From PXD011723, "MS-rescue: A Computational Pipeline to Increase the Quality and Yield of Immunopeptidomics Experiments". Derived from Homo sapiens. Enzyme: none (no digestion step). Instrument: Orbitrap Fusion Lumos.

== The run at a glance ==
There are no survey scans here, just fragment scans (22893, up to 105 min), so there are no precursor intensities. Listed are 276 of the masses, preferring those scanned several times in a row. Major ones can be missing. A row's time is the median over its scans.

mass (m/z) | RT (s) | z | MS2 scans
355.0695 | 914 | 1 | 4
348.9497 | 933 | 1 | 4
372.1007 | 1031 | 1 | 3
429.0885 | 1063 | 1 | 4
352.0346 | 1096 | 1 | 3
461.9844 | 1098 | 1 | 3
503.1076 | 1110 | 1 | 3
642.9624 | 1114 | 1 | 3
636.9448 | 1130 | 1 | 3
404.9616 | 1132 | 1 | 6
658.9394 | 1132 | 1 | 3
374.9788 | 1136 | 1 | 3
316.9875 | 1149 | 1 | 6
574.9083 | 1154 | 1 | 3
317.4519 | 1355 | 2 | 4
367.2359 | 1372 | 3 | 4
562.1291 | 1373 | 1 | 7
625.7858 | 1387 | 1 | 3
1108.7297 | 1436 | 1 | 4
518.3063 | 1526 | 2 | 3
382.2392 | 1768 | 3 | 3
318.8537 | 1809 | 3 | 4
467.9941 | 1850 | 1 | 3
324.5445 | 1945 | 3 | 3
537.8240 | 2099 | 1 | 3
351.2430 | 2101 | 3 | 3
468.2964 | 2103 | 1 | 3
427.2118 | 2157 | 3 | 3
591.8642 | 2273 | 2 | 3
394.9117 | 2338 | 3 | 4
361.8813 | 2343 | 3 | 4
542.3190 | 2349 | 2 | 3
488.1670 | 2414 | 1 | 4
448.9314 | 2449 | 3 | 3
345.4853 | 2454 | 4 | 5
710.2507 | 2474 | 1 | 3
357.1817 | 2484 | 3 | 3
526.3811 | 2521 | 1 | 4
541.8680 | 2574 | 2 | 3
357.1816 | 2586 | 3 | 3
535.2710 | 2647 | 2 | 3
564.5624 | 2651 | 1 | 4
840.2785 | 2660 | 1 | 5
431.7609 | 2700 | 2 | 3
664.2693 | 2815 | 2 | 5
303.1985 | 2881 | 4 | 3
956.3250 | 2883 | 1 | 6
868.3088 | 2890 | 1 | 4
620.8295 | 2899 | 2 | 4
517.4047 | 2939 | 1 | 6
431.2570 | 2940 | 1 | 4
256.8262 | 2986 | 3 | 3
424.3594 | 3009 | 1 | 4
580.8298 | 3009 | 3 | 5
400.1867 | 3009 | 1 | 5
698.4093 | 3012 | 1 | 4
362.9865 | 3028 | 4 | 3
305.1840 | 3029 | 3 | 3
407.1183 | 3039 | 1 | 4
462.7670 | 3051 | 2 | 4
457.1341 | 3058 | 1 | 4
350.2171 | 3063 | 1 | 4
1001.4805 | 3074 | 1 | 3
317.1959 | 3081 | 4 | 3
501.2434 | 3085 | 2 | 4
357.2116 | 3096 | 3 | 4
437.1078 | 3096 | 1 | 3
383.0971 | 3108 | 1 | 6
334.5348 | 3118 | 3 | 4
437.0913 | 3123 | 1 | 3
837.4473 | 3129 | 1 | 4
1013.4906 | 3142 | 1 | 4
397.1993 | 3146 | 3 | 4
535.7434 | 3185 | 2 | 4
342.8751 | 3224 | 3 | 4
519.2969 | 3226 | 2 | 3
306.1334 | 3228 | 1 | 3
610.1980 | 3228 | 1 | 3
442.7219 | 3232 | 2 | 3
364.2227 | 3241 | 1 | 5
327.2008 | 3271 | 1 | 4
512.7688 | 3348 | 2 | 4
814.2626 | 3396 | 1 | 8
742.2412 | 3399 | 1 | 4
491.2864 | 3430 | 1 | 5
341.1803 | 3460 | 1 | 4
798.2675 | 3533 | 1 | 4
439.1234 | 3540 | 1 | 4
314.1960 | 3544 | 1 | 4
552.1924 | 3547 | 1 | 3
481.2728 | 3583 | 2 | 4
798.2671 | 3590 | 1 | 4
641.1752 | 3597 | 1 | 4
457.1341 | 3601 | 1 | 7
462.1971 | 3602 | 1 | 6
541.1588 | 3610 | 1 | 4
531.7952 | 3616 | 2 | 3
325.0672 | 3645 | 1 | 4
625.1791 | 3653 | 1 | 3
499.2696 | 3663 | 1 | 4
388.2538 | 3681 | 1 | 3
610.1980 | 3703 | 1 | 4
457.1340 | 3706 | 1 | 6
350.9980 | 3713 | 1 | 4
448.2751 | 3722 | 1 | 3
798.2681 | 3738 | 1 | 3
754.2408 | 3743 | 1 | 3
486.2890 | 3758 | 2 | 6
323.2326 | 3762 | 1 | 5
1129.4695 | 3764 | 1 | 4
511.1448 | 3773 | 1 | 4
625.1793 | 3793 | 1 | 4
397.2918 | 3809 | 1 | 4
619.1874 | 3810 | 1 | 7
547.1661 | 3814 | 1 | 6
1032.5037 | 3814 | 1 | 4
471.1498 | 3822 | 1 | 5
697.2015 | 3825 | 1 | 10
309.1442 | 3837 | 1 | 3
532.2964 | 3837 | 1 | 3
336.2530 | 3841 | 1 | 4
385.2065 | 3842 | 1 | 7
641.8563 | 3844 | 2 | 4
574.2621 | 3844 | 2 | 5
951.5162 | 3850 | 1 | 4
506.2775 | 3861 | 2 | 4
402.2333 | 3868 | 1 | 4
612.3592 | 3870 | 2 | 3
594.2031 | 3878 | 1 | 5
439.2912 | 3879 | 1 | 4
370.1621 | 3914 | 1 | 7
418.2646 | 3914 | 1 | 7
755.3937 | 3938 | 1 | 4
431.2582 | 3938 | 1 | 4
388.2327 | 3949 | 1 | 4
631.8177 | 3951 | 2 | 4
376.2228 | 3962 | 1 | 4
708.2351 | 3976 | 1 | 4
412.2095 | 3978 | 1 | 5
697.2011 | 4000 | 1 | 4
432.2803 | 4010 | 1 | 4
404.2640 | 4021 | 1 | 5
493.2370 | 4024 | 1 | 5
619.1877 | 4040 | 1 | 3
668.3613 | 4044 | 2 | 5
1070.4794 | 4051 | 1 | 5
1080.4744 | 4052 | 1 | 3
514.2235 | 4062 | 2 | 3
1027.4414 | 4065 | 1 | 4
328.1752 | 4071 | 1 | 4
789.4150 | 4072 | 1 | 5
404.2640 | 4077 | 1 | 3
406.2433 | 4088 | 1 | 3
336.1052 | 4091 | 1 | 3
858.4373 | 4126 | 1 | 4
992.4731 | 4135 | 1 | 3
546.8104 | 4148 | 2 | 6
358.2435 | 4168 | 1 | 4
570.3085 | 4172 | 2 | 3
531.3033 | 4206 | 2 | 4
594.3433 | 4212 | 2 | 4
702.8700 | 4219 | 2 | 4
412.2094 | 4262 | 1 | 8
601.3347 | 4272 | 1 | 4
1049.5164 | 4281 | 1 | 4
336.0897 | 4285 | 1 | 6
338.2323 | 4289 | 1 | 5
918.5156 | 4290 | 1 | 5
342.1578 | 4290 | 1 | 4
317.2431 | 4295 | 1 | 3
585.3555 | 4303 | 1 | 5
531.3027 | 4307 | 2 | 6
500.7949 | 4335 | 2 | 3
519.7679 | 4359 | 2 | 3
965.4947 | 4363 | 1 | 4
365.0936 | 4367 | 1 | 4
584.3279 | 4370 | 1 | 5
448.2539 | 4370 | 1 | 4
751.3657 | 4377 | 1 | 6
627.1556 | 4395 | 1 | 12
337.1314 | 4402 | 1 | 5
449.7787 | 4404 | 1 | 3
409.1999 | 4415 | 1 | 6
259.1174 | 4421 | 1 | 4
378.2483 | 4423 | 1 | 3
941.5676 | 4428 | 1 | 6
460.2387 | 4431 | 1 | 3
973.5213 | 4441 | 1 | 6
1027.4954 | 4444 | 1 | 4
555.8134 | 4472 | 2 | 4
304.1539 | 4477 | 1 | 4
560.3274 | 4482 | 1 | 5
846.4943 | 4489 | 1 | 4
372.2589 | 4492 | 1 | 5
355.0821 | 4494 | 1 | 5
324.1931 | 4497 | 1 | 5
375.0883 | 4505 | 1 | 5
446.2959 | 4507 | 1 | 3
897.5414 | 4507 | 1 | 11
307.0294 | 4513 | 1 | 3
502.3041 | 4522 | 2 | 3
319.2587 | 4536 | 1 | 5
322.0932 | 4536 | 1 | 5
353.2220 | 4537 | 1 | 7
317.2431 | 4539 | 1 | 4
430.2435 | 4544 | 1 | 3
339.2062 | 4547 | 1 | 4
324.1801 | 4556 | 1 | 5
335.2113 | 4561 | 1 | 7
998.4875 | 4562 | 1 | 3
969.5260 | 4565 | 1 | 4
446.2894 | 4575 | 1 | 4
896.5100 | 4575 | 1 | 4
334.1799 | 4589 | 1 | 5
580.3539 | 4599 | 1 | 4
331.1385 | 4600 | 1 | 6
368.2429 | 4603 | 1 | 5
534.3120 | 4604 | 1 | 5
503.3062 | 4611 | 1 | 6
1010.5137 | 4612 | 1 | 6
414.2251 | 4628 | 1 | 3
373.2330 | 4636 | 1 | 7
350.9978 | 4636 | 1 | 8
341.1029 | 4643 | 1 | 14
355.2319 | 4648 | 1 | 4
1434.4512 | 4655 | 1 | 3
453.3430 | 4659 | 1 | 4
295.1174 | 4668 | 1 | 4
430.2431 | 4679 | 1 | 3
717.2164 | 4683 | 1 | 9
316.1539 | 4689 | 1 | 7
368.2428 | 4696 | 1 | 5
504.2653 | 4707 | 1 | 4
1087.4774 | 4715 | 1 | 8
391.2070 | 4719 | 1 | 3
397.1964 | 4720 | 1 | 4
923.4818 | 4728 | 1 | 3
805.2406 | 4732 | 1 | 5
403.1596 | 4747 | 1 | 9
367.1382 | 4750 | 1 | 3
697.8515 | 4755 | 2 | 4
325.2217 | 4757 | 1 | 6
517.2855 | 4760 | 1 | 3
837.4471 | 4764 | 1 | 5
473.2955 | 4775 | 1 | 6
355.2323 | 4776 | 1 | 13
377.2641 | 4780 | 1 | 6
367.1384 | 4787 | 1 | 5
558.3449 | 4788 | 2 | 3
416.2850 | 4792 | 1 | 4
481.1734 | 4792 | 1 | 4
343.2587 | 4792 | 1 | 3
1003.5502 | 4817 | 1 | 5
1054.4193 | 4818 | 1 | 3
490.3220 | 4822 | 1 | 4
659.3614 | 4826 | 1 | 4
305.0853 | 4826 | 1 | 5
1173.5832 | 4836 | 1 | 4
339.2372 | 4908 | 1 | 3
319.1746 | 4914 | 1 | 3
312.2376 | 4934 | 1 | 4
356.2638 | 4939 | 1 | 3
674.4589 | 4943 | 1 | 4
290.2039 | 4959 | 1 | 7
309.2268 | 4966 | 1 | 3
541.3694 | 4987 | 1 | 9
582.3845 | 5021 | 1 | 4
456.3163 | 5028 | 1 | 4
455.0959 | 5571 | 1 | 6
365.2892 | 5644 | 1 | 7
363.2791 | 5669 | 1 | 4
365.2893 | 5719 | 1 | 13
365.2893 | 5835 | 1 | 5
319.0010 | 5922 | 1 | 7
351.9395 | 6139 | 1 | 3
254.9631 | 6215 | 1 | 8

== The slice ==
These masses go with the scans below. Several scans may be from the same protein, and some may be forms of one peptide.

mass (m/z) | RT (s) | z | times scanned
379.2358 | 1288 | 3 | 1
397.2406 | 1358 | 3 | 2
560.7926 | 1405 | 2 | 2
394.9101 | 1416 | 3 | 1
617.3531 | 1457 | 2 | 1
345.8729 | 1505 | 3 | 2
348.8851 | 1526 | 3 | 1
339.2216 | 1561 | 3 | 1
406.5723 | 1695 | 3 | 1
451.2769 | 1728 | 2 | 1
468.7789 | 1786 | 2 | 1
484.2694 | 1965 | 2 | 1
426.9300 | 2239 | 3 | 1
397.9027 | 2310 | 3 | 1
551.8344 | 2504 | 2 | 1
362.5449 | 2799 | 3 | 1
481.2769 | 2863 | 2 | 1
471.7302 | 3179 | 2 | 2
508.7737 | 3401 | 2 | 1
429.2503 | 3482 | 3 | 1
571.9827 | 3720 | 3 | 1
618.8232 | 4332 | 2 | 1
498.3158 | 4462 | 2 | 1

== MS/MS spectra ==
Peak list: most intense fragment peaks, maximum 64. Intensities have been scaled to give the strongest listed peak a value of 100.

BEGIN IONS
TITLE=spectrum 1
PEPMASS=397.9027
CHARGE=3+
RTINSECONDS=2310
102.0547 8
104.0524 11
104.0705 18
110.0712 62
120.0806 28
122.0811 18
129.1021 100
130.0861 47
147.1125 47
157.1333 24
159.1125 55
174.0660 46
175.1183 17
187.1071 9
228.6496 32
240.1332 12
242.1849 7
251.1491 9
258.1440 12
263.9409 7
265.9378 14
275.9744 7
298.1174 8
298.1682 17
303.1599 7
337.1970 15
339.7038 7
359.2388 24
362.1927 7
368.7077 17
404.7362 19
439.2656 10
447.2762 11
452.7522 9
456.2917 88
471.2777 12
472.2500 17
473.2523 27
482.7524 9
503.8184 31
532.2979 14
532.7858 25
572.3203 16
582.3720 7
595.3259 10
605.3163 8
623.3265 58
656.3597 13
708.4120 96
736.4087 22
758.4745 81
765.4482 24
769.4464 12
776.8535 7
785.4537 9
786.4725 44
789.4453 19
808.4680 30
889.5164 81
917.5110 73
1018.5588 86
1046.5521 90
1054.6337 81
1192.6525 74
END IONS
Matched peaks:
y1 +R: 175.1183
y3 +AL: 359.2388
y4 +P: 456.2917
y4++: 228.6496
y7 +ESL: 785.4537
y8++ +R: 471.2777
y9 +I: 1054.6337
b2 +HI: 251.1491
b5 +RES: 623.3265
b6 +L: 736.4087
b6++: 368.7077
b8++ +PA: 452.7522
y4-NH3: 439.2656
b5-H2O: 605.3163
b5-H2O++: 303.1599
a5: 595.3259
a6: 708.4120
imm(E): 102.0547
imm(H): 110.0712
Call: HIRESLPALR [firm, 99%]
From: Dynamin-2 (DNM2, P50570)

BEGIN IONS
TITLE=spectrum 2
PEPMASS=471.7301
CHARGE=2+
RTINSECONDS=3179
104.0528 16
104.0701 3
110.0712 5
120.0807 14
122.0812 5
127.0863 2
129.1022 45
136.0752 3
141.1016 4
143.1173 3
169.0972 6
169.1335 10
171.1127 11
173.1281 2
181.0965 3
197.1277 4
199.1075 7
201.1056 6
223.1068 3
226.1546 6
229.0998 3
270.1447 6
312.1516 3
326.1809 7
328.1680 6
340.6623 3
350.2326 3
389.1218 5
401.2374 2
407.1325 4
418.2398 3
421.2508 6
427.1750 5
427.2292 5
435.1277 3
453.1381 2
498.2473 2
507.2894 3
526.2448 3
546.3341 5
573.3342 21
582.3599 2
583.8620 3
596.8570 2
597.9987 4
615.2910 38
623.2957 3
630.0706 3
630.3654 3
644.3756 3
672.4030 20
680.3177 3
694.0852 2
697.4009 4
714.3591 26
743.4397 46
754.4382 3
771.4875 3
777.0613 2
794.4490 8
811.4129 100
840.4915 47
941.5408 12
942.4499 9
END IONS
Matched peaks:
y3 +HGL: 326.1809
y4 +T: 427.2292
y6 +GM: 615.2910
y7 +V: 714.3591
y8 +P: 811.4129
b2 +MP: 229.0998
b3 +V: 328.1680
y2-H2O: 171.1127
a2: 201.1056
parent: 942.4499
int GMTH: 427.1750
int PVGMTH: 623.2957
imm(M): 104.0528
imm(H): 110.0712
Call: MPVGMTHGL [firm, 99%]
From: TOX high mobility group box family member 4 (TOX4, O94842)

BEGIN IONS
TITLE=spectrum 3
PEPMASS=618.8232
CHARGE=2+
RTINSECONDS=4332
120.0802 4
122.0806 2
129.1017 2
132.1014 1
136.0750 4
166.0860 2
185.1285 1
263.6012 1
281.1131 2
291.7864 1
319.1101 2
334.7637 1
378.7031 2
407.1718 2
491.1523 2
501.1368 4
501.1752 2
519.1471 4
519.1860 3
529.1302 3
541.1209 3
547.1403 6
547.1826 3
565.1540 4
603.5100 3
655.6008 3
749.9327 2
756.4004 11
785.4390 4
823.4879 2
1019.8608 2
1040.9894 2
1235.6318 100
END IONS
Matched peaks: nothing assigned
Call: unidentified

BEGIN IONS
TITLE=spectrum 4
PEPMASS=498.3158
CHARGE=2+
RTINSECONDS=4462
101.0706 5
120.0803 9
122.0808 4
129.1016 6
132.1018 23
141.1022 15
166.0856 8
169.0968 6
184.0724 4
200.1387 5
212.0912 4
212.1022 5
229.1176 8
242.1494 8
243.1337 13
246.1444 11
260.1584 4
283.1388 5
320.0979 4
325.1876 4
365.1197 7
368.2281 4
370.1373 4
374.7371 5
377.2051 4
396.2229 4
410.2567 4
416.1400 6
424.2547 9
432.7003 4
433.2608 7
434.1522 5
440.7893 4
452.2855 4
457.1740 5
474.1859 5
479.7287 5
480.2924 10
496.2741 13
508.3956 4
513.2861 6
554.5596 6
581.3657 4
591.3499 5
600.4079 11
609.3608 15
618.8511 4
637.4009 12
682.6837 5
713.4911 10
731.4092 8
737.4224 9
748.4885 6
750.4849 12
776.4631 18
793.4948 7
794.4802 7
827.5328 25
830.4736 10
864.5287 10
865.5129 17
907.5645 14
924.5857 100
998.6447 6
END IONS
Matched peaks:
y1 +L: 132.1018
y2 +N: 246.1444
y5 +KIL: 600.4079
y6 +L: 713.4911
y7 +N: 827.5328
y8 +P: 924.5857
b2 +AP: 169.0968
b3 +N: 283.1388
b4 +L: 396.2229
b6 +KI: 637.4009
b7 +L: 750.4849
b8 +N: 864.5287
y2-NH3: 229.1176
y8-NH3: 907.5645
b8-NH3++: 424.2547
a2: 141.1022
a4: 368.2281
int PN: 212.1022
int PNL: 325.1876
Call: APNLKILNL [firm, 99%]
From: Nuclear RNA export factor 1 (NXF1, Q9UBU9)

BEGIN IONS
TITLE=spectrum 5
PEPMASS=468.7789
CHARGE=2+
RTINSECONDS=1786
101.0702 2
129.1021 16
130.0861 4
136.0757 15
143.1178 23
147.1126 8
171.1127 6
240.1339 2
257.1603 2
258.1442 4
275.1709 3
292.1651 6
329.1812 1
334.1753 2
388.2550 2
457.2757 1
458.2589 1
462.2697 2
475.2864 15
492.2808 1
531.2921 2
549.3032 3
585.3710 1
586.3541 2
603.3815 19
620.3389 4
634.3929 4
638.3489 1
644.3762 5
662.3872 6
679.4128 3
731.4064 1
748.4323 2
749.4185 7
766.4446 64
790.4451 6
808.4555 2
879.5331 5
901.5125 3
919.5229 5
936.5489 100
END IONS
Matched peaks:
y1 +K: 147.1126
y2 +Q: 275.1709
y3 +I: 388.2550
y4 +S: 475.2864
y5 +K: 603.3815
y6 +Y: 766.4446
y7 +L: 879.5331
b2 +GL: 171.1127
b3 +Y: 334.1753
b4 +K: 462.2697
b5 +S: 549.3032
b6 +I: 662.3872
b7 +Q: 790.4451
y1-H2O: 129.1021
y1-NH3: 130.0861
y2-H2O: 257.1603
y2-NH3: 258.1442
y4-H2O: 457.2757
y4-NH3: 458.2589
y5-H2O: 585.3710
y5-NH3: 586.3541
y6-H2O: 748.4323
y6-NH3: 749.4185
b5-H2O: 531.2921
b6-H2O: 644.3762
a2: 143.1178
a6: 634.3929
parent: 936.5489
int YK: 292.1651
int SIQ: 329.1812
int LYKS: 492.2808
imm(Q): 101.0702
imm(Y): 136.0757
Call: GLYKSIQK [firm, 99%]
From: Very-long-chain (3R)-3-hydroxyacyl-CoA dehydratase 1 (HACD1, B0YJ81)

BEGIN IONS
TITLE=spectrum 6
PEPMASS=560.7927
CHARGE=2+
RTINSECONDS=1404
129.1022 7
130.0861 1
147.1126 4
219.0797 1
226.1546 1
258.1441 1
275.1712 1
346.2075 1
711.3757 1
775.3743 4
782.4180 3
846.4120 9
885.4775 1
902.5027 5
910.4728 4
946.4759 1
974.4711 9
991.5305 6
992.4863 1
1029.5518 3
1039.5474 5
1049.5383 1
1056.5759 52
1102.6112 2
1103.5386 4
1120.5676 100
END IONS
Matched peaks:
y1 +K: 147.1126
y2 +Q: 275.1712
y3 +A: 346.2075
y8: 902.5027
y9 +M[+15.9949]: 1049.5383
b2 +AM[+15.9949]: 219.0797
b7: 775.3743
b8 +A: 846.4120
b9 +Q: 974.4711
y1-H2O: 129.1022
y1-NH3: 130.0861
y2-NH3: 258.1441
y8-NH3: 885.4775
b7-CH4SO: 711.3757
b8-CH4SO: 782.4180
b9-CH4SO: 910.4728
a9: 946.4759
Call: AM[+15.9949]SERALAQK [firm, 99%]
From: Protein SON (SON, P18583)

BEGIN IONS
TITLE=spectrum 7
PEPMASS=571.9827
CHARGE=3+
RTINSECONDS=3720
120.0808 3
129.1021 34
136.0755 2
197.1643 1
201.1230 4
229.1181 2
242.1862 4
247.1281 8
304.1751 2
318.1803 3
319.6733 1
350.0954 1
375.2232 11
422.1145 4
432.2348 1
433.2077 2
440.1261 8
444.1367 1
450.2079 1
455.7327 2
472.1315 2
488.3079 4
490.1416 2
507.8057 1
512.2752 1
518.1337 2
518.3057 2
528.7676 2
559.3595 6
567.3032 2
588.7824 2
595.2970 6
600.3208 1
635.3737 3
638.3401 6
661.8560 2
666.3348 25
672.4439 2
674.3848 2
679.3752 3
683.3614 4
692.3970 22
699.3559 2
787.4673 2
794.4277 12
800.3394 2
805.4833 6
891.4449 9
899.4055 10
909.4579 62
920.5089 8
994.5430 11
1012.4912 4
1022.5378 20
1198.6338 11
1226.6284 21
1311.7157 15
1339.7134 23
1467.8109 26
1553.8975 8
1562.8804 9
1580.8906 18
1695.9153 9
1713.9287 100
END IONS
Matched peaks:
y2 +LD: 247.1281
y3 +K: 375.2232
y4 +I: 488.3079
y5 +F: 635.3737
y6 +G: 692.3970
y7 +I: 805.4833
y8 +D: 920.5089
b2 +FR: 304.1751
b3 +Q: 432.2348
b4 +Y: 595.2970
b5 +A: 666.3348
b6 +K: 794.4277
b7 +D: 909.4579
b8 +I: 1022.5378
b10 +GF: 1226.6284
b11 +I: 1339.7134
b12 +K: 1467.8109
b13 +L: 1580.8906
y2-H2O: 229.1181
y6-H2O: 674.3848
y7-H2O: 787.4673
b7-H2O: 891.4449
b13-H2O: 1562.8804
a4: 567.3032
a5: 638.3401
a8: 994.5430
a10: 1198.6338
a11: 1311.7157
parent: 1713.9287
int IK: 242.1862
int IGF: 318.1803
int DIGF: 433.2077
imm(F): 120.0808
imm(Y): 136.0755
Call: FRQYAKDIGFIKLD [firm, 99%]
From: Small ribosomal subunit protein uS14 (RPS29, P62273)

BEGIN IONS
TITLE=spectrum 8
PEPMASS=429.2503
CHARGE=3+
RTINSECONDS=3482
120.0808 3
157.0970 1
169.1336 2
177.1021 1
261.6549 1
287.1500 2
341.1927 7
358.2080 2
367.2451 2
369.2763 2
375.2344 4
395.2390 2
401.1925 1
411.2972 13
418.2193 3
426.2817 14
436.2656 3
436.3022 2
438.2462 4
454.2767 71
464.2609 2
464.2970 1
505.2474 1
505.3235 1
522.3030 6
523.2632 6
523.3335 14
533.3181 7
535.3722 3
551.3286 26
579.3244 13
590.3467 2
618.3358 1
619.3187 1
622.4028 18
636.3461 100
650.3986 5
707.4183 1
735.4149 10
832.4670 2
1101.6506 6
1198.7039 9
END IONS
Matched peaks:
y3 +RSL: 375.2344
y4 +F: 522.3030
y4++: 261.6549
y5 +G: 579.3244
y6 +G: 636.3461
y7 +V: 735.4149
y8 +P: 832.4670
y10 +RL: 1101.6506
y11 +P: 1198.7039
b3 +SPR: 341.1927
b4 +L: 454.2767
b5 +P: 551.3286
b6 +V: 650.3986
b7 +G: 707.4183
y3-NH3: 358.2080
y6-H2O: 618.3358
y6-NH3: 619.3187
b4-H2O: 436.2656
b5-H2O: 533.3181
a2: 157.0970
a4: 426.2817
a5: 523.3335
a6: 622.4028
int PRL: 367.2451
int GGFR: 418.2193
int PRLP: 464.2970
imm(F): 120.0808
Call: SPRLPVGGFRSL [firm, 99%]
From: E3 ubiquitin-protein ligase TRIP12 (TRIP12, Q14669)

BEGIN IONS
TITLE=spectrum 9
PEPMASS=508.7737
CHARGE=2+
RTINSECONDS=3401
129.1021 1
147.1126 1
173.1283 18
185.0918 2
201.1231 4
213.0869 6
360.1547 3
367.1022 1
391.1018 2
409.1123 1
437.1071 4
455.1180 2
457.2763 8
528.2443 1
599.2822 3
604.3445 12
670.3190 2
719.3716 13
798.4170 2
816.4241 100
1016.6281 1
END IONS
Matched peaks:
y1 +K: 147.1126
y5: 457.2763
y6 +F: 604.3445
y7 +D: 719.3716
y8 +P: 816.4241
b2 +SL: 201.1231
y1-H2O: 129.1021
y8-H2O: 798.4170
a2: 173.1283
int PD-CO: 185.0918
int PD: 213.0869
int PDF: 360.1547
int PDFPA: 528.2443
int PDFPAA: 599.2822
Call: SLPDFPAAAK [firm, 99%]
From: Protein NLRC5 (NLRC5, Q86WI3)

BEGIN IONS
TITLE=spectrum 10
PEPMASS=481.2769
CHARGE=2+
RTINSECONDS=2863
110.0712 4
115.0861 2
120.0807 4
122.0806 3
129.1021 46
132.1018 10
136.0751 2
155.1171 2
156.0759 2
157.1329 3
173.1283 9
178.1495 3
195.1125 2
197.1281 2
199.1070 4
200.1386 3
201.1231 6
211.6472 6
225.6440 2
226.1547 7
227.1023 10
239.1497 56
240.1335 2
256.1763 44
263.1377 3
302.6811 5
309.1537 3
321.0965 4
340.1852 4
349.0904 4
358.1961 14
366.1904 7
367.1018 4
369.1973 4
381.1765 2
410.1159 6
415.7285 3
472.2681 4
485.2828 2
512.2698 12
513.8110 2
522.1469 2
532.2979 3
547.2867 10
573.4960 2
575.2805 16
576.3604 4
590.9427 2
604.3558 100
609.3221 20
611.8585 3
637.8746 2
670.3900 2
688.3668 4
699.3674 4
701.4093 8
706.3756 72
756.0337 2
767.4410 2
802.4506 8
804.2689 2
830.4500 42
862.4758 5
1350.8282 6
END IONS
Matched peaks:
y1 +L: 132.1018
y3 +PE: 358.1961
y5 +PG: 512.2698
y6 +P: 609.3221
y7 +P: 706.3756
y8 +R: 862.4758
b2 +VR: 256.1763
b4++ +PP: 225.6440
b6 +PG: 604.3558
b6++: 302.6811
b7 +P: 701.4093
b8 +E: 830.4500
b8++: 415.7285
y3-H2O: 340.1852
y7-H2O: 688.3668
b2-NH3: 239.1497
a6: 576.3604
a8: 802.4506
parent-H2O++: 472.2681
int PP: 195.1125
int PE-CO: 199.1070
int PE: 227.1023
int PGPE: 381.1765
int PPPGPE: 575.2805
Call: VRPPPGPEL [firm, 99%]
From: Helicase SRCAP (SRCAP, Q6ZRS2)

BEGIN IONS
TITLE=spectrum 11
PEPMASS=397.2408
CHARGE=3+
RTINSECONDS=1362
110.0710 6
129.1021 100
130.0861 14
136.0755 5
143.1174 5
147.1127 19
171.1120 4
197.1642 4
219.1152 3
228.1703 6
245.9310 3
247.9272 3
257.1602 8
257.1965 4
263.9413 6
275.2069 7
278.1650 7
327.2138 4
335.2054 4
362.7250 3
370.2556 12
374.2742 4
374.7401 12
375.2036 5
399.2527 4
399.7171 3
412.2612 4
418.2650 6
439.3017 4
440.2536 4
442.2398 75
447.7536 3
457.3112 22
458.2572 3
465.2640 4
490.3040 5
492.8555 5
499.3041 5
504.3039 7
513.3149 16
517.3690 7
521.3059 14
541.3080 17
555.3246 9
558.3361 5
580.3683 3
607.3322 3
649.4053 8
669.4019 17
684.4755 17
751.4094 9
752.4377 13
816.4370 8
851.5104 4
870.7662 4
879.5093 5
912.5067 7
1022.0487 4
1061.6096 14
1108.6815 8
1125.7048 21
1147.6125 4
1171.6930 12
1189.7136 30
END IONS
Matched peaks:
y1 +K: 147.1127
y2 +K: 275.2069
y3 +V: 374.2742
y4 +M[+15.9949]: 521.3059
y5 +K: 649.4053
y6++ +V: 374.7401
b2 +GL: 171.1120
b3 +R: 327.2138
b4 +D: 442.2398
b5 +V: 541.3080
b6 +K: 669.4019
b6++: 335.2054
b7 +M[+15.9949]: 816.4370
b8++ +V: 458.2572
y1-H2O: 129.1021
y1-NH3: 130.0861
y2-H2O: 257.1965
y4-CH4SO: 457.3112
y6-CH4SO: 684.4755
y9-NH3++: 558.3361
b7-CH4SO: 752.4377
b7-H2O++: 399.7171
b8-CH4SO: 851.5104
a2: 143.1174
a5: 513.3149
parent: 1189.7136
int VKM[+15.9949]: 375.2036
Call: GLRDVKM[+15.9949]VKK [firm, 99%]
From: GTP-binding protein 4 (GTPBP4, Q9BZE4)

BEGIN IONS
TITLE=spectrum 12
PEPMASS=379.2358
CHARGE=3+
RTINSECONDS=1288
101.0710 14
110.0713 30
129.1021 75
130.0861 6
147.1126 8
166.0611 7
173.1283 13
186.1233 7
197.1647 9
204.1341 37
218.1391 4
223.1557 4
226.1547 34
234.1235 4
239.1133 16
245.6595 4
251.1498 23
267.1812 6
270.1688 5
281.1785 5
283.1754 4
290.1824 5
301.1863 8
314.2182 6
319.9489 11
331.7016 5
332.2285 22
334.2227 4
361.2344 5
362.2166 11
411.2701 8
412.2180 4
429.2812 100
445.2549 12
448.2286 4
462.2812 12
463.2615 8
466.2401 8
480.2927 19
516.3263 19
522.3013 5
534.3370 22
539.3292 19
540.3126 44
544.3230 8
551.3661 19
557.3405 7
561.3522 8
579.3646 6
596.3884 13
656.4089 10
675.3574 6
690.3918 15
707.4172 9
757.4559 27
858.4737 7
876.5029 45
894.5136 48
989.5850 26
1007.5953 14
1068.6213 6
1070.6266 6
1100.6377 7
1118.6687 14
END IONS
Matched peaks:
y1 +K: 147.1126
y2 +G: 204.1341
y3 +K: 332.2285
y4 +P: 429.2812
y5 +Q: 557.3405
y6 +V: 656.4089
y7 +T: 757.4559
y8 +H: 894.5136
y9 +L: 1007.5953
b4: 480.2927
b5 +V: 579.3646
b5++: 290.1824
b6 +Q: 707.4172
b9 +PKG: 989.5850
y1-H2O: 129.1021
y1-NH3: 130.0861
y2-H2O: 186.1233
y3-H2O: 314.2182
y4-H2O: 411.2701
y5-NH3: 540.3126
y8-H2O: 876.5029
b3-H2O: 361.2344
b3-NH3: 362.2166
b4-H2O: 462.2812
b4-NH3: 463.2615
b5-H2O: 561.3522
b5-H2O++: 281.1785
b6-NH3: 690.3918
a5: 551.3661
int LH-CO: 223.1557
int PK: 226.1547
int HT: 239.1133
int LH: 251.1498
int PKG: 283.1754
int HTVQ: 466.2401
imm(Q): 101.0710
imm(H): 110.0713
Call: KLHTVQPKGK [firm, 99%]
From: 26S proteasome non-ATPase regulatory subunit 4 (PSMD4, P55036) (or a close relative)

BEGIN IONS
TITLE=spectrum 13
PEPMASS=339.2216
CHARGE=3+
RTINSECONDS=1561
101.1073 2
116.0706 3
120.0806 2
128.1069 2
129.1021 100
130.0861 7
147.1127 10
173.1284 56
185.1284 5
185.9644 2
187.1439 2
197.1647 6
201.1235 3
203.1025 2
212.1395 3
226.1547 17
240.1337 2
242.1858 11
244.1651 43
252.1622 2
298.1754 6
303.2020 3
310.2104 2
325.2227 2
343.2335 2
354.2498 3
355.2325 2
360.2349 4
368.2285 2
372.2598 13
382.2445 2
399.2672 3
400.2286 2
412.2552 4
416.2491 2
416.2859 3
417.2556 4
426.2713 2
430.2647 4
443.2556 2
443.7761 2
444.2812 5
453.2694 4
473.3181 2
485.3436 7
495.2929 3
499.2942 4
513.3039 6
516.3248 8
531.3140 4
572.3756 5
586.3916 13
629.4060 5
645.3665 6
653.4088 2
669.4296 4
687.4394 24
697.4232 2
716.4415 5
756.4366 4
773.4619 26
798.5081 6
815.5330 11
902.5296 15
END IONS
Matched peaks:
y1 +K: 147.1127
y2 +P: 244.1651
y3 +K: 372.2598
y4 +L: 485.3436
y5 +T: 586.3916
y6 +T: 687.4394
y7 +K: 815.5330
y8+++ +L: 310.2104
b2 +SL: 201.1235
b4 +KT: 430.2647
b5 +T: 531.3140
y1-H2O: 129.1021
y1-NH3: 130.0861
y2-H2O: 226.1547
y3-H2O: 354.2498
y3-NH3: 355.2325
y6-H2O: 669.4296
y7-NH3: 798.5081
y7-H2O++: 399.2672
b4-H2O: 412.2552
b5-H2O: 513.3039
b8-H2O++: 426.2713
a2: 173.1284
int TT: 203.1025
int LK: 242.1858
int LKT-H2O: 325.2227
int LKT: 343.2335
int LKTT: 444.2812
imm(K): 101.1073
Call: SLKTTLKPK [firm, 99%]
From: SIN3-HDAC complex-associated factor (SINHCAF, Q9NP50)

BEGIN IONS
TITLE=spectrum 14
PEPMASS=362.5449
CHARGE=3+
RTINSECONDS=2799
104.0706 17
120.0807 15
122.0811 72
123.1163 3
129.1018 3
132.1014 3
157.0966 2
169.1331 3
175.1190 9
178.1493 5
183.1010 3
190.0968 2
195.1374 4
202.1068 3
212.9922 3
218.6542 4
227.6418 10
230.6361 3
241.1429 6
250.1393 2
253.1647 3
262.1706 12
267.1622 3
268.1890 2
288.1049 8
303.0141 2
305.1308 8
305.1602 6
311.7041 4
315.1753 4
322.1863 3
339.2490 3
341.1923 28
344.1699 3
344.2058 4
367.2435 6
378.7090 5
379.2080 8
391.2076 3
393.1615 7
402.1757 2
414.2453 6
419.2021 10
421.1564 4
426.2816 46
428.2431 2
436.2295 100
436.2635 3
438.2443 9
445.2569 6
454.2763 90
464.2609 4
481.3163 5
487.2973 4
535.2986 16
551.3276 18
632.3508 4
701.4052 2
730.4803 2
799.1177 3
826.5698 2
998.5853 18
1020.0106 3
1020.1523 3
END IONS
Against scan 8, this peptide measures about 200.12 Da lighter. The peaks in common include that scan's b3, b4 and b5. Shifted by that mass: that scan's y3 to 175.1190 (y1 here), y4 to 322.1863 (y2 here), y5 to 379.2080 (y3 here), y6 to 436.2295 (y4 here), y7 to 535.2986 (y5 here).
Matched peaks:
y1 +R: 175.1190
y2 +F: 322.1863
y3 +G: 379.2080
y4 +G: 436.2295
y5 +V: 535.2986
y6 +P: 632.3508
y9 +PRL: 998.5853
b3 +SPR: 341.1923
b4 +L: 454.2763
b4++: 227.6418
b5 +P: 551.3276
y2-NH3: 305.1602
y4-NH3: 419.2021
b4-H2O: 436.2635
b5-H2O++: 267.1622
a2: 157.0966
a4: 426.2816
int PRL: 367.2435
imm(F): 120.0807
Call: SPRLPVGGFR [firm, 99%]
From: E3 ubiquitin-protein ligase TRIP12 (TRIP12, Q14669)

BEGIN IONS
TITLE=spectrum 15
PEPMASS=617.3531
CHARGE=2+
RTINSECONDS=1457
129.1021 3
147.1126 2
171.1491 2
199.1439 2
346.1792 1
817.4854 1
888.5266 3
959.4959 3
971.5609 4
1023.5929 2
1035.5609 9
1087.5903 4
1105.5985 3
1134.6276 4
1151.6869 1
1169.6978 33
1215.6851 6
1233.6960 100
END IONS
Matched peaks:
y1 +K: 147.1126
y7: 817.4854
y8 +A: 888.5266
y9 +M[+15.9949]: 1035.5609
y10 +V: 1134.6276
b2 +VV: 199.1439
b3 +M[+15.9949]: 346.1792
b9: 959.4959
b10 +K: 1087.5903
y1-H2O: 129.1021
y9-CH4SO: 971.5609
b10-CH4SO: 1023.5929
a2: 171.1491
parent: 1233.6960
Call: VVM[+15.9949]AADRSLKK [firm, 99%]
From: Testis-specific Y-encoded-like protein 1 (TSPYL1, Q9H0U9)

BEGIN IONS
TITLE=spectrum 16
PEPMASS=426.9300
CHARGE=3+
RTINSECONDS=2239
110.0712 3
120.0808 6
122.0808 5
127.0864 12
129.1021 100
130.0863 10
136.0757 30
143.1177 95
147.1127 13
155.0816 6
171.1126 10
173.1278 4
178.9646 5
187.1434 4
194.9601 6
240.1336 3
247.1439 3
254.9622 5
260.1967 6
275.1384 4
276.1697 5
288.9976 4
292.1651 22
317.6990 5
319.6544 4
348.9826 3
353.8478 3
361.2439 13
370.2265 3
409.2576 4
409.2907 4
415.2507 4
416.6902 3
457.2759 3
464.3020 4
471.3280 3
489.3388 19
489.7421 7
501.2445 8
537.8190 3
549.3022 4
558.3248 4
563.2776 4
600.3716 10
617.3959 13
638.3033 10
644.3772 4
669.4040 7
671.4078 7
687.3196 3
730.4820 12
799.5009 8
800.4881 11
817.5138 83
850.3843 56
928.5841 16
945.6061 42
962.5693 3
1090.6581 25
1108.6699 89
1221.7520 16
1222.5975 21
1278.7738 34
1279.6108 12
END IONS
Compared with scan 5, the neutral mass is about 342.22 Da heavier. The peaks in common include that scan's b2, b5 and y1. Moved by the same mass: scan 5's y2 to 617.3959 (y5 here), y3 to 730.4820 (y6 here), y4 to 817.5138 (y7 here), y5 to 945.6061 (y8 here), y6 to 1108.6699 (y9 here).
Matched peaks:
y1 +K: 147.1127
y2 +L: 260.1967
y3 +T: 361.2439
y4 +K: 489.3388
y5 +Q: 617.3959
y6 +I: 730.4820
y7 +S: 817.5138
y7++: 409.2576
y8 +K: 945.6061
y9 +Y: 1108.6699
y9+++: 370.2265
y10 +L: 1221.7520
b2 +GL: 171.1126
b5 +YKS: 549.3022
y1-H2O: 129.1021
y1-NH3: 130.0863
y4-H2O: 471.3280
y5-NH3: 600.3716
y7-H2O: 799.5009
y7-NH3: 800.4881
y8-NH3: 928.5841
y8-H2O++: 464.3020
y9-H2O: 1090.6581
b6-H2O: 644.3772
b10-NH3++: 558.3248
a2: 143.1177
parent: 1278.7738
int YK: 292.1651
int KSIQ: 457.2759
imm(Y): 136.0757
Call: GLYKSIQKTLK [firm, 99%]
From: Very-long-chain (3R)-3-hydroxyacyl-CoA dehydratase 1 (HACD1, B0YJ81)

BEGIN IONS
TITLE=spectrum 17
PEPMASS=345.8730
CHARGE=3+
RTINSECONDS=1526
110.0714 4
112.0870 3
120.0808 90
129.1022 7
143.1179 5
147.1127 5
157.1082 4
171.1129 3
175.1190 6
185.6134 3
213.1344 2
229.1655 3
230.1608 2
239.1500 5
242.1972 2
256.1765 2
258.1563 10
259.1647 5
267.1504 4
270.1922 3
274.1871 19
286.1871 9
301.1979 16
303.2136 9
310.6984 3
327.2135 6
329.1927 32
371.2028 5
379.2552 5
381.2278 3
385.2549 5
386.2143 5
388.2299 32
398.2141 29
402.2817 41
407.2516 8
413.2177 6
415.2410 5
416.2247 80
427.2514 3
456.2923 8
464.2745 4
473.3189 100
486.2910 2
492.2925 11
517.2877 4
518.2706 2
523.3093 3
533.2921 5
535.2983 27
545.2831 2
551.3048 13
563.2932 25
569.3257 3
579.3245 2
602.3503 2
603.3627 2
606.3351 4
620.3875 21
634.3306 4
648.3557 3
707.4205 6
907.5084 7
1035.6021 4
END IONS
Matched peaks:
y1 +K: 147.1127
y2 +R: 303.2136
y3 +V: 402.2817
y4 +A: 473.3189
y5 +F: 620.3875
y5++: 310.6984
y6 +S: 707.4205
b2 +RT: 258.1563
b3 +A: 329.1927
b4 +S: 416.2247
b5 +F: 563.2932
b6 +A: 634.3306
y1-H2O: 129.1022
y2-NH3: 286.1871
y3-NH3: 385.2549
y4-NH3: 456.2923
y5-NH3: 603.3627
b4-H2O: 398.2141
b5-H2O: 545.2831
a2: 230.1608
a3: 301.1979
a4: 388.2299
a5: 535.2983
a6: 606.3351
parent: 1035.6021
int AV-CO: 143.1179
int AV: 171.1129
int VR: 256.1765
int AVR: 327.2135
imm(R-NH3): 112.0870
imm(F): 120.0808
Call: RTASFAVRK [firm, 99%]
From: Sorting and assembly machinery component 50 homolog (SAMM50, Q9Y512)

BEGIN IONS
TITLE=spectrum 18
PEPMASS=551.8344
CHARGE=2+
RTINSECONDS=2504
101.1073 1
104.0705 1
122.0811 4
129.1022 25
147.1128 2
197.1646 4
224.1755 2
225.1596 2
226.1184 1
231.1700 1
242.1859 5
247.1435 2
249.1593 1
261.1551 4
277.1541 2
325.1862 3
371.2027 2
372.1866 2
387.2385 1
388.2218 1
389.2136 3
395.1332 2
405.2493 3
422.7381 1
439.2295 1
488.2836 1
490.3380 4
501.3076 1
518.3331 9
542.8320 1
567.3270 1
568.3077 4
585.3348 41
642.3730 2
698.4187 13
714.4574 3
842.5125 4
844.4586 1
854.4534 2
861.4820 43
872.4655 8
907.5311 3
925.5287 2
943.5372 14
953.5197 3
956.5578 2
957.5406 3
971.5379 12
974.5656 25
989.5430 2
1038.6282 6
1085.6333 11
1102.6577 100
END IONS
Matched peaks:
y1 +K: 147.1128
y2 +N: 261.1551
y3 +Q: 389.2136
y4 +V: 488.2836
y5 +P: 585.3348
y6 +L: 698.4187
y7 +Y: 861.4820
y8 +L: 974.5656
b2 +KL: 242.1859
b3 +Y: 405.2493
b4 +L: 518.3331
b6 +PV: 714.4574
b7 +Q: 842.5125
b8 +N: 956.5578
y1-H2O: 129.1022
y3-H2O: 371.2027
y3-NH3: 372.1866
y5-NH3: 568.3077
y7-NH3: 844.4586
y8-NH3: 957.5406
b2-H2O: 224.1755
b2-NH3: 225.1596
b3-H2O: 387.2385
b3-NH3: 388.2218
b4-NH3: 501.3076
a1: 101.1073
a4: 490.3380
parent-H2O++: 542.8320
parent: 1102.6577
int LY-CO: 249.1593
int LY: 277.1541
int PVQ: 325.1862
int PVQN: 439.2295
Call: KLYLPVQNK [firm, 99%]
From: Cilia- and flagella-associated protein 20 (CFAP20, Q9Y6A4)

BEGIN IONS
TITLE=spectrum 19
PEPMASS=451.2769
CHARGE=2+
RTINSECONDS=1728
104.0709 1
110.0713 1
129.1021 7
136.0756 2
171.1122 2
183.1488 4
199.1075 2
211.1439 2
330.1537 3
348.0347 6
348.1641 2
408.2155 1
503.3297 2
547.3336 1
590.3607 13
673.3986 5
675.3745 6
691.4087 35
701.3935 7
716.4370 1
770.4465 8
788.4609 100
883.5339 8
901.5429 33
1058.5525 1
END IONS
Matched peaks:
y4: 503.3297
y5 +S: 590.3607
y6 +T: 691.4087
y7 +P: 788.4609
b2 +LP: 211.1439
b7: 770.4465
y6-H2O: 673.3986
a2: 183.1488
parent: 901.5429
int PT-CO: 171.1122
int PT: 199.1075
Call: LPTSKRSL [firm, 98%]
From: Nipped-B-like protein (NIPBL, Q6KC79)

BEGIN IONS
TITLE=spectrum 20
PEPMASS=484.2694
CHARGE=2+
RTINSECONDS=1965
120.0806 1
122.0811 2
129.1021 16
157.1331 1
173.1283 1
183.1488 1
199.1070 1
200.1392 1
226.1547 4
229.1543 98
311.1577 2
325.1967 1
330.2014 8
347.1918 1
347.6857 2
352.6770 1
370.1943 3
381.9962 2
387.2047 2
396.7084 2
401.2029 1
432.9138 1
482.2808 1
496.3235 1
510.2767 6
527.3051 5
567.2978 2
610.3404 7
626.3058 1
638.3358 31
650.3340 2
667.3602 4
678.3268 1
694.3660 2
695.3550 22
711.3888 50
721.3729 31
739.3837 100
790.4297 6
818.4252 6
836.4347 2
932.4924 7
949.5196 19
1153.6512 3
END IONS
Matched peaks:
y2 +PL: 229.1543
y3 +T: 330.2014
b3 +APR: 325.1967
b6 +GGA: 510.2767
b7 +Q: 638.3358
b8 +T: 739.3837
b8++: 370.1943
b9 +P: 836.4347
b7-NH3++: 311.1577
b8-H2O: 721.3729
b9-H2O: 818.4252
a6: 482.2808
a7: 610.3404
a8: 711.3888
int TP: 199.1070
int PRGGAQ: 567.2978
Call: APRGGAQTPL [firm, 99%]
From: Dehydrogenase/reductase SDR family member 13 (DHRS13, Q6UX07)

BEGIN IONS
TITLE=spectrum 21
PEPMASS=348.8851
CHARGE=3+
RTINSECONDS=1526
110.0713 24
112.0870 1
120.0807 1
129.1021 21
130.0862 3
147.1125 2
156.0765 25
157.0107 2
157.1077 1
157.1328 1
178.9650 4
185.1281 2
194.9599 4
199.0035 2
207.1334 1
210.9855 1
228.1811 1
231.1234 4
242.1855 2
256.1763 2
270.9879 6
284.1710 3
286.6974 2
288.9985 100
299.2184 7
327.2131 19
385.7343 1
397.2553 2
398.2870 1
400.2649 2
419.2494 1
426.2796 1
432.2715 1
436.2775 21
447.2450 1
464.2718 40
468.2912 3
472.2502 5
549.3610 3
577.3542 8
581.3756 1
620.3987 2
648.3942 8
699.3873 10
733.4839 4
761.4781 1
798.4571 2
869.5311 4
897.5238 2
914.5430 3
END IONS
Matched peaks:
y1 +H: 156.0765
y2 +K: 284.1710
y3 +L: 397.2553
y4 +A: 468.2912
y5 +L: 581.3756
b2 +RV: 256.1763
b3 +A: 327.2131
b4 +H: 464.2718
b5 +L: 577.3542
b6 +A: 648.3942
b7 +L: 761.4781
b2-NH3++: 120.0807
b4-NH3: 447.2450
a2: 228.1811
a3: 299.2184
a4: 436.2775
a5: 549.3610
a6: 620.3987
a7: 733.4839
int LA-CO: 157.1328
int LA: 185.1281
int LK: 242.1855
imm(H): 110.0713
imm(R-NH3): 112.0870
Call: RVAHLALKH [firm, 99%]
From: 26S proteasome non-ATPase regulatory subunit 4 (PSMD4, P55036)

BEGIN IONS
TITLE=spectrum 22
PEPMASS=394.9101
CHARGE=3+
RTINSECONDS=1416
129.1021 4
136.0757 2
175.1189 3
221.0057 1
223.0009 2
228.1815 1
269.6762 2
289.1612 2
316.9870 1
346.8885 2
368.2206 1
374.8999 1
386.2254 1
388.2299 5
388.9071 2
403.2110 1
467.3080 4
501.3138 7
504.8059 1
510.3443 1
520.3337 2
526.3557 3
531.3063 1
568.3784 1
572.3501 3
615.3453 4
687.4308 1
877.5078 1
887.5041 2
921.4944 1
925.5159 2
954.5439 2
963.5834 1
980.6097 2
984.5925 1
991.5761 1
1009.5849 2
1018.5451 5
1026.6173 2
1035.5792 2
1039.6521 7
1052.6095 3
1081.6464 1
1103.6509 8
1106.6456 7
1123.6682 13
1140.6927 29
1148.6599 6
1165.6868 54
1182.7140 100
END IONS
Matched peaks:
y1 +R: 175.1189
y5: 615.3453
y6++ +R: 386.2254
y8 +VR: 1026.6173
b4: 568.3784
b8++: 504.8059
y8-NH3: 1009.5849
b7-H2O: 877.5078
b8-NH3: 991.5761
a2: 228.1815
parent-H2O+++: 388.9071
parent: 1182.7140
Call: RVRRPETLR [good, 90%]
From: Nipped-B-like protein (NIPBL, Q6KC79)

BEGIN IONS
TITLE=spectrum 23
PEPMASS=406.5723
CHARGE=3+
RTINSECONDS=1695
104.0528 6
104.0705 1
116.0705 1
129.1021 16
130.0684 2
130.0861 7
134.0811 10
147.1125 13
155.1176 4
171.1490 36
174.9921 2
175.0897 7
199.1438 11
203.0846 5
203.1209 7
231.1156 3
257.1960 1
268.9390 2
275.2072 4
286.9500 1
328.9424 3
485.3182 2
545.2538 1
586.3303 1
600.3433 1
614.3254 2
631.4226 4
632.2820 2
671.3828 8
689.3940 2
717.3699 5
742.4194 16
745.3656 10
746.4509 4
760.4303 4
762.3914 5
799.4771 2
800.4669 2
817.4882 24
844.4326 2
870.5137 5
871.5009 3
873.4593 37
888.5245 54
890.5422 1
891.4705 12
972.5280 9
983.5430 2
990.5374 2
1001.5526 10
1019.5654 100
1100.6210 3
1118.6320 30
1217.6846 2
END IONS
Relative to scan 15, this peptide measures about 16.00 Da lighter. Recurring here: scan 15's b2, y1, y7 and y8. Shifted by that mass: scan 15's y9 to 1019.5654, y10 to 1118.6320.
Matched peaks:
y1 +K: 147.1125
y2 +K: 275.2072
y5 +RSL: 631.4226
y6 +D: 746.4509
y7 +A: 817.4882
y8 +A: 888.5245
y9 +M: 1019.5654
y10 +V: 1118.6320
b2 +VV: 199.1438
y1-H2O: 129.1021
y1-NH3: 130.0861
y2-H2O: 257.1960
y7-H2O: 799.4771
y7-NH3: 800.4669
y8-H2O: 870.5137
y8-NH3: 871.5009
y9-H2O: 1001.5526
y10-H2O: 1100.6210
a2: 171.1490
int MA-CO: 175.0897
int MA: 203.0846
int VM-CO: 203.1209
int VM: 231.1156
int RSLK: 485.3182
imm(M): 104.0528
Call: VVMAADRSLKK [firm, 99%]
From: Testis-specific Y-encoded-like protein 1 (TSPYL1, Q9H0U9)

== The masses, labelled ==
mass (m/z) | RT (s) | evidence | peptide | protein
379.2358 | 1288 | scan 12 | KLHTVQPKGK | PSMD4 (or a close relative)
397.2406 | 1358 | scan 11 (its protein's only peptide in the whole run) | GLRDVKM[+15.9949]VKK | GTPBP4 (rests on one peptide)
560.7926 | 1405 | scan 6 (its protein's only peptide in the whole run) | AM[+15.9949]SERALAQK | SON (rests on one peptide)
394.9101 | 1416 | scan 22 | RVRRPETLR | NIPBL
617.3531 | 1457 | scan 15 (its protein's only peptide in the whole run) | VVM[+15.9949]AADRSLKK | TSPYL1 (rests on one peptide)
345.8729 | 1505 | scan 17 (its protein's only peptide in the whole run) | RTASFAVRK | SAMM50 (rests on one peptide)
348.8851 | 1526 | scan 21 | RVAHLALKH | PSMD4
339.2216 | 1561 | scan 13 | SLKTTLKPK | SINHCAF
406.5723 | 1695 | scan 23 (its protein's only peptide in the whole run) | VVMAADRSLKK | TSPYL1 (rests on one peptide)
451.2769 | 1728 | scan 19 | LPTSKRSL | NIPBL
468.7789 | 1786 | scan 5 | GLYKSIQK | HACD1
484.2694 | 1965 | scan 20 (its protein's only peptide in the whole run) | APRGGAQTPL | DHRS13 (rests on one peptide)
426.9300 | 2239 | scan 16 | GLYKSIQKTLK | HACD1
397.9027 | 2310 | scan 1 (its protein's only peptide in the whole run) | HIRESLPALR | DNM2 (rests on one peptide)
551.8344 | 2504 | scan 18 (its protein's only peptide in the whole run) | KLYLPVQNK | CFAP20 (rests on one peptide)
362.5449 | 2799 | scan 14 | SPRLPVGGFR | TRIP12
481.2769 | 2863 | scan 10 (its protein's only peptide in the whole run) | VRPPPGPEL | SRCAP (rests on one peptide)
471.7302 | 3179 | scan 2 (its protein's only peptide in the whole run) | MPVGMTHGL | TOX4 (rests on one peptide)
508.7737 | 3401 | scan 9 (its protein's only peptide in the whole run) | SLPDFPAAAK | NLRC5 (rests on one peptide)
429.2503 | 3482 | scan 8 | SPRLPVGGFRSL | TRIP12
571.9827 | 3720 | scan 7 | FRQYAKDIGFIKLD | RPS29
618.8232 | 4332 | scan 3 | unassigned | -
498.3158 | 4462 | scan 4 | APNLKILNL | NXF1

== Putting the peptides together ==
- Scans 5 and 16: 2 peptides of Very-long-chain (3R)-3-hydroxyacyl-CoA dehydratase 1 (HACD1, B0YJ81). These scans cover residues 106-116 of its 288 residues.
- Scans 8 and 14: 2 peptides of E3 ubiquitin-protein ligase TRIP12 (TRIP12, Q14669). These scans cover residues 1921-1932 of its 1992 residues.
- Scans 12 and 21: 2 peptides of 26S proteasome non-ATPase regulatory subunit 4 (PSMD4, P55036). These scans cover residues 74-83 and 91-99 of its 377 residues. 1 of the peptides could also come from a close relative.
- Scans 19 and 22: 2 peptides of Nipped-B-like protein (NIPBL, Q6KC79). These scans cover residues 839-847 and 1463-1470 of its 2804 residues.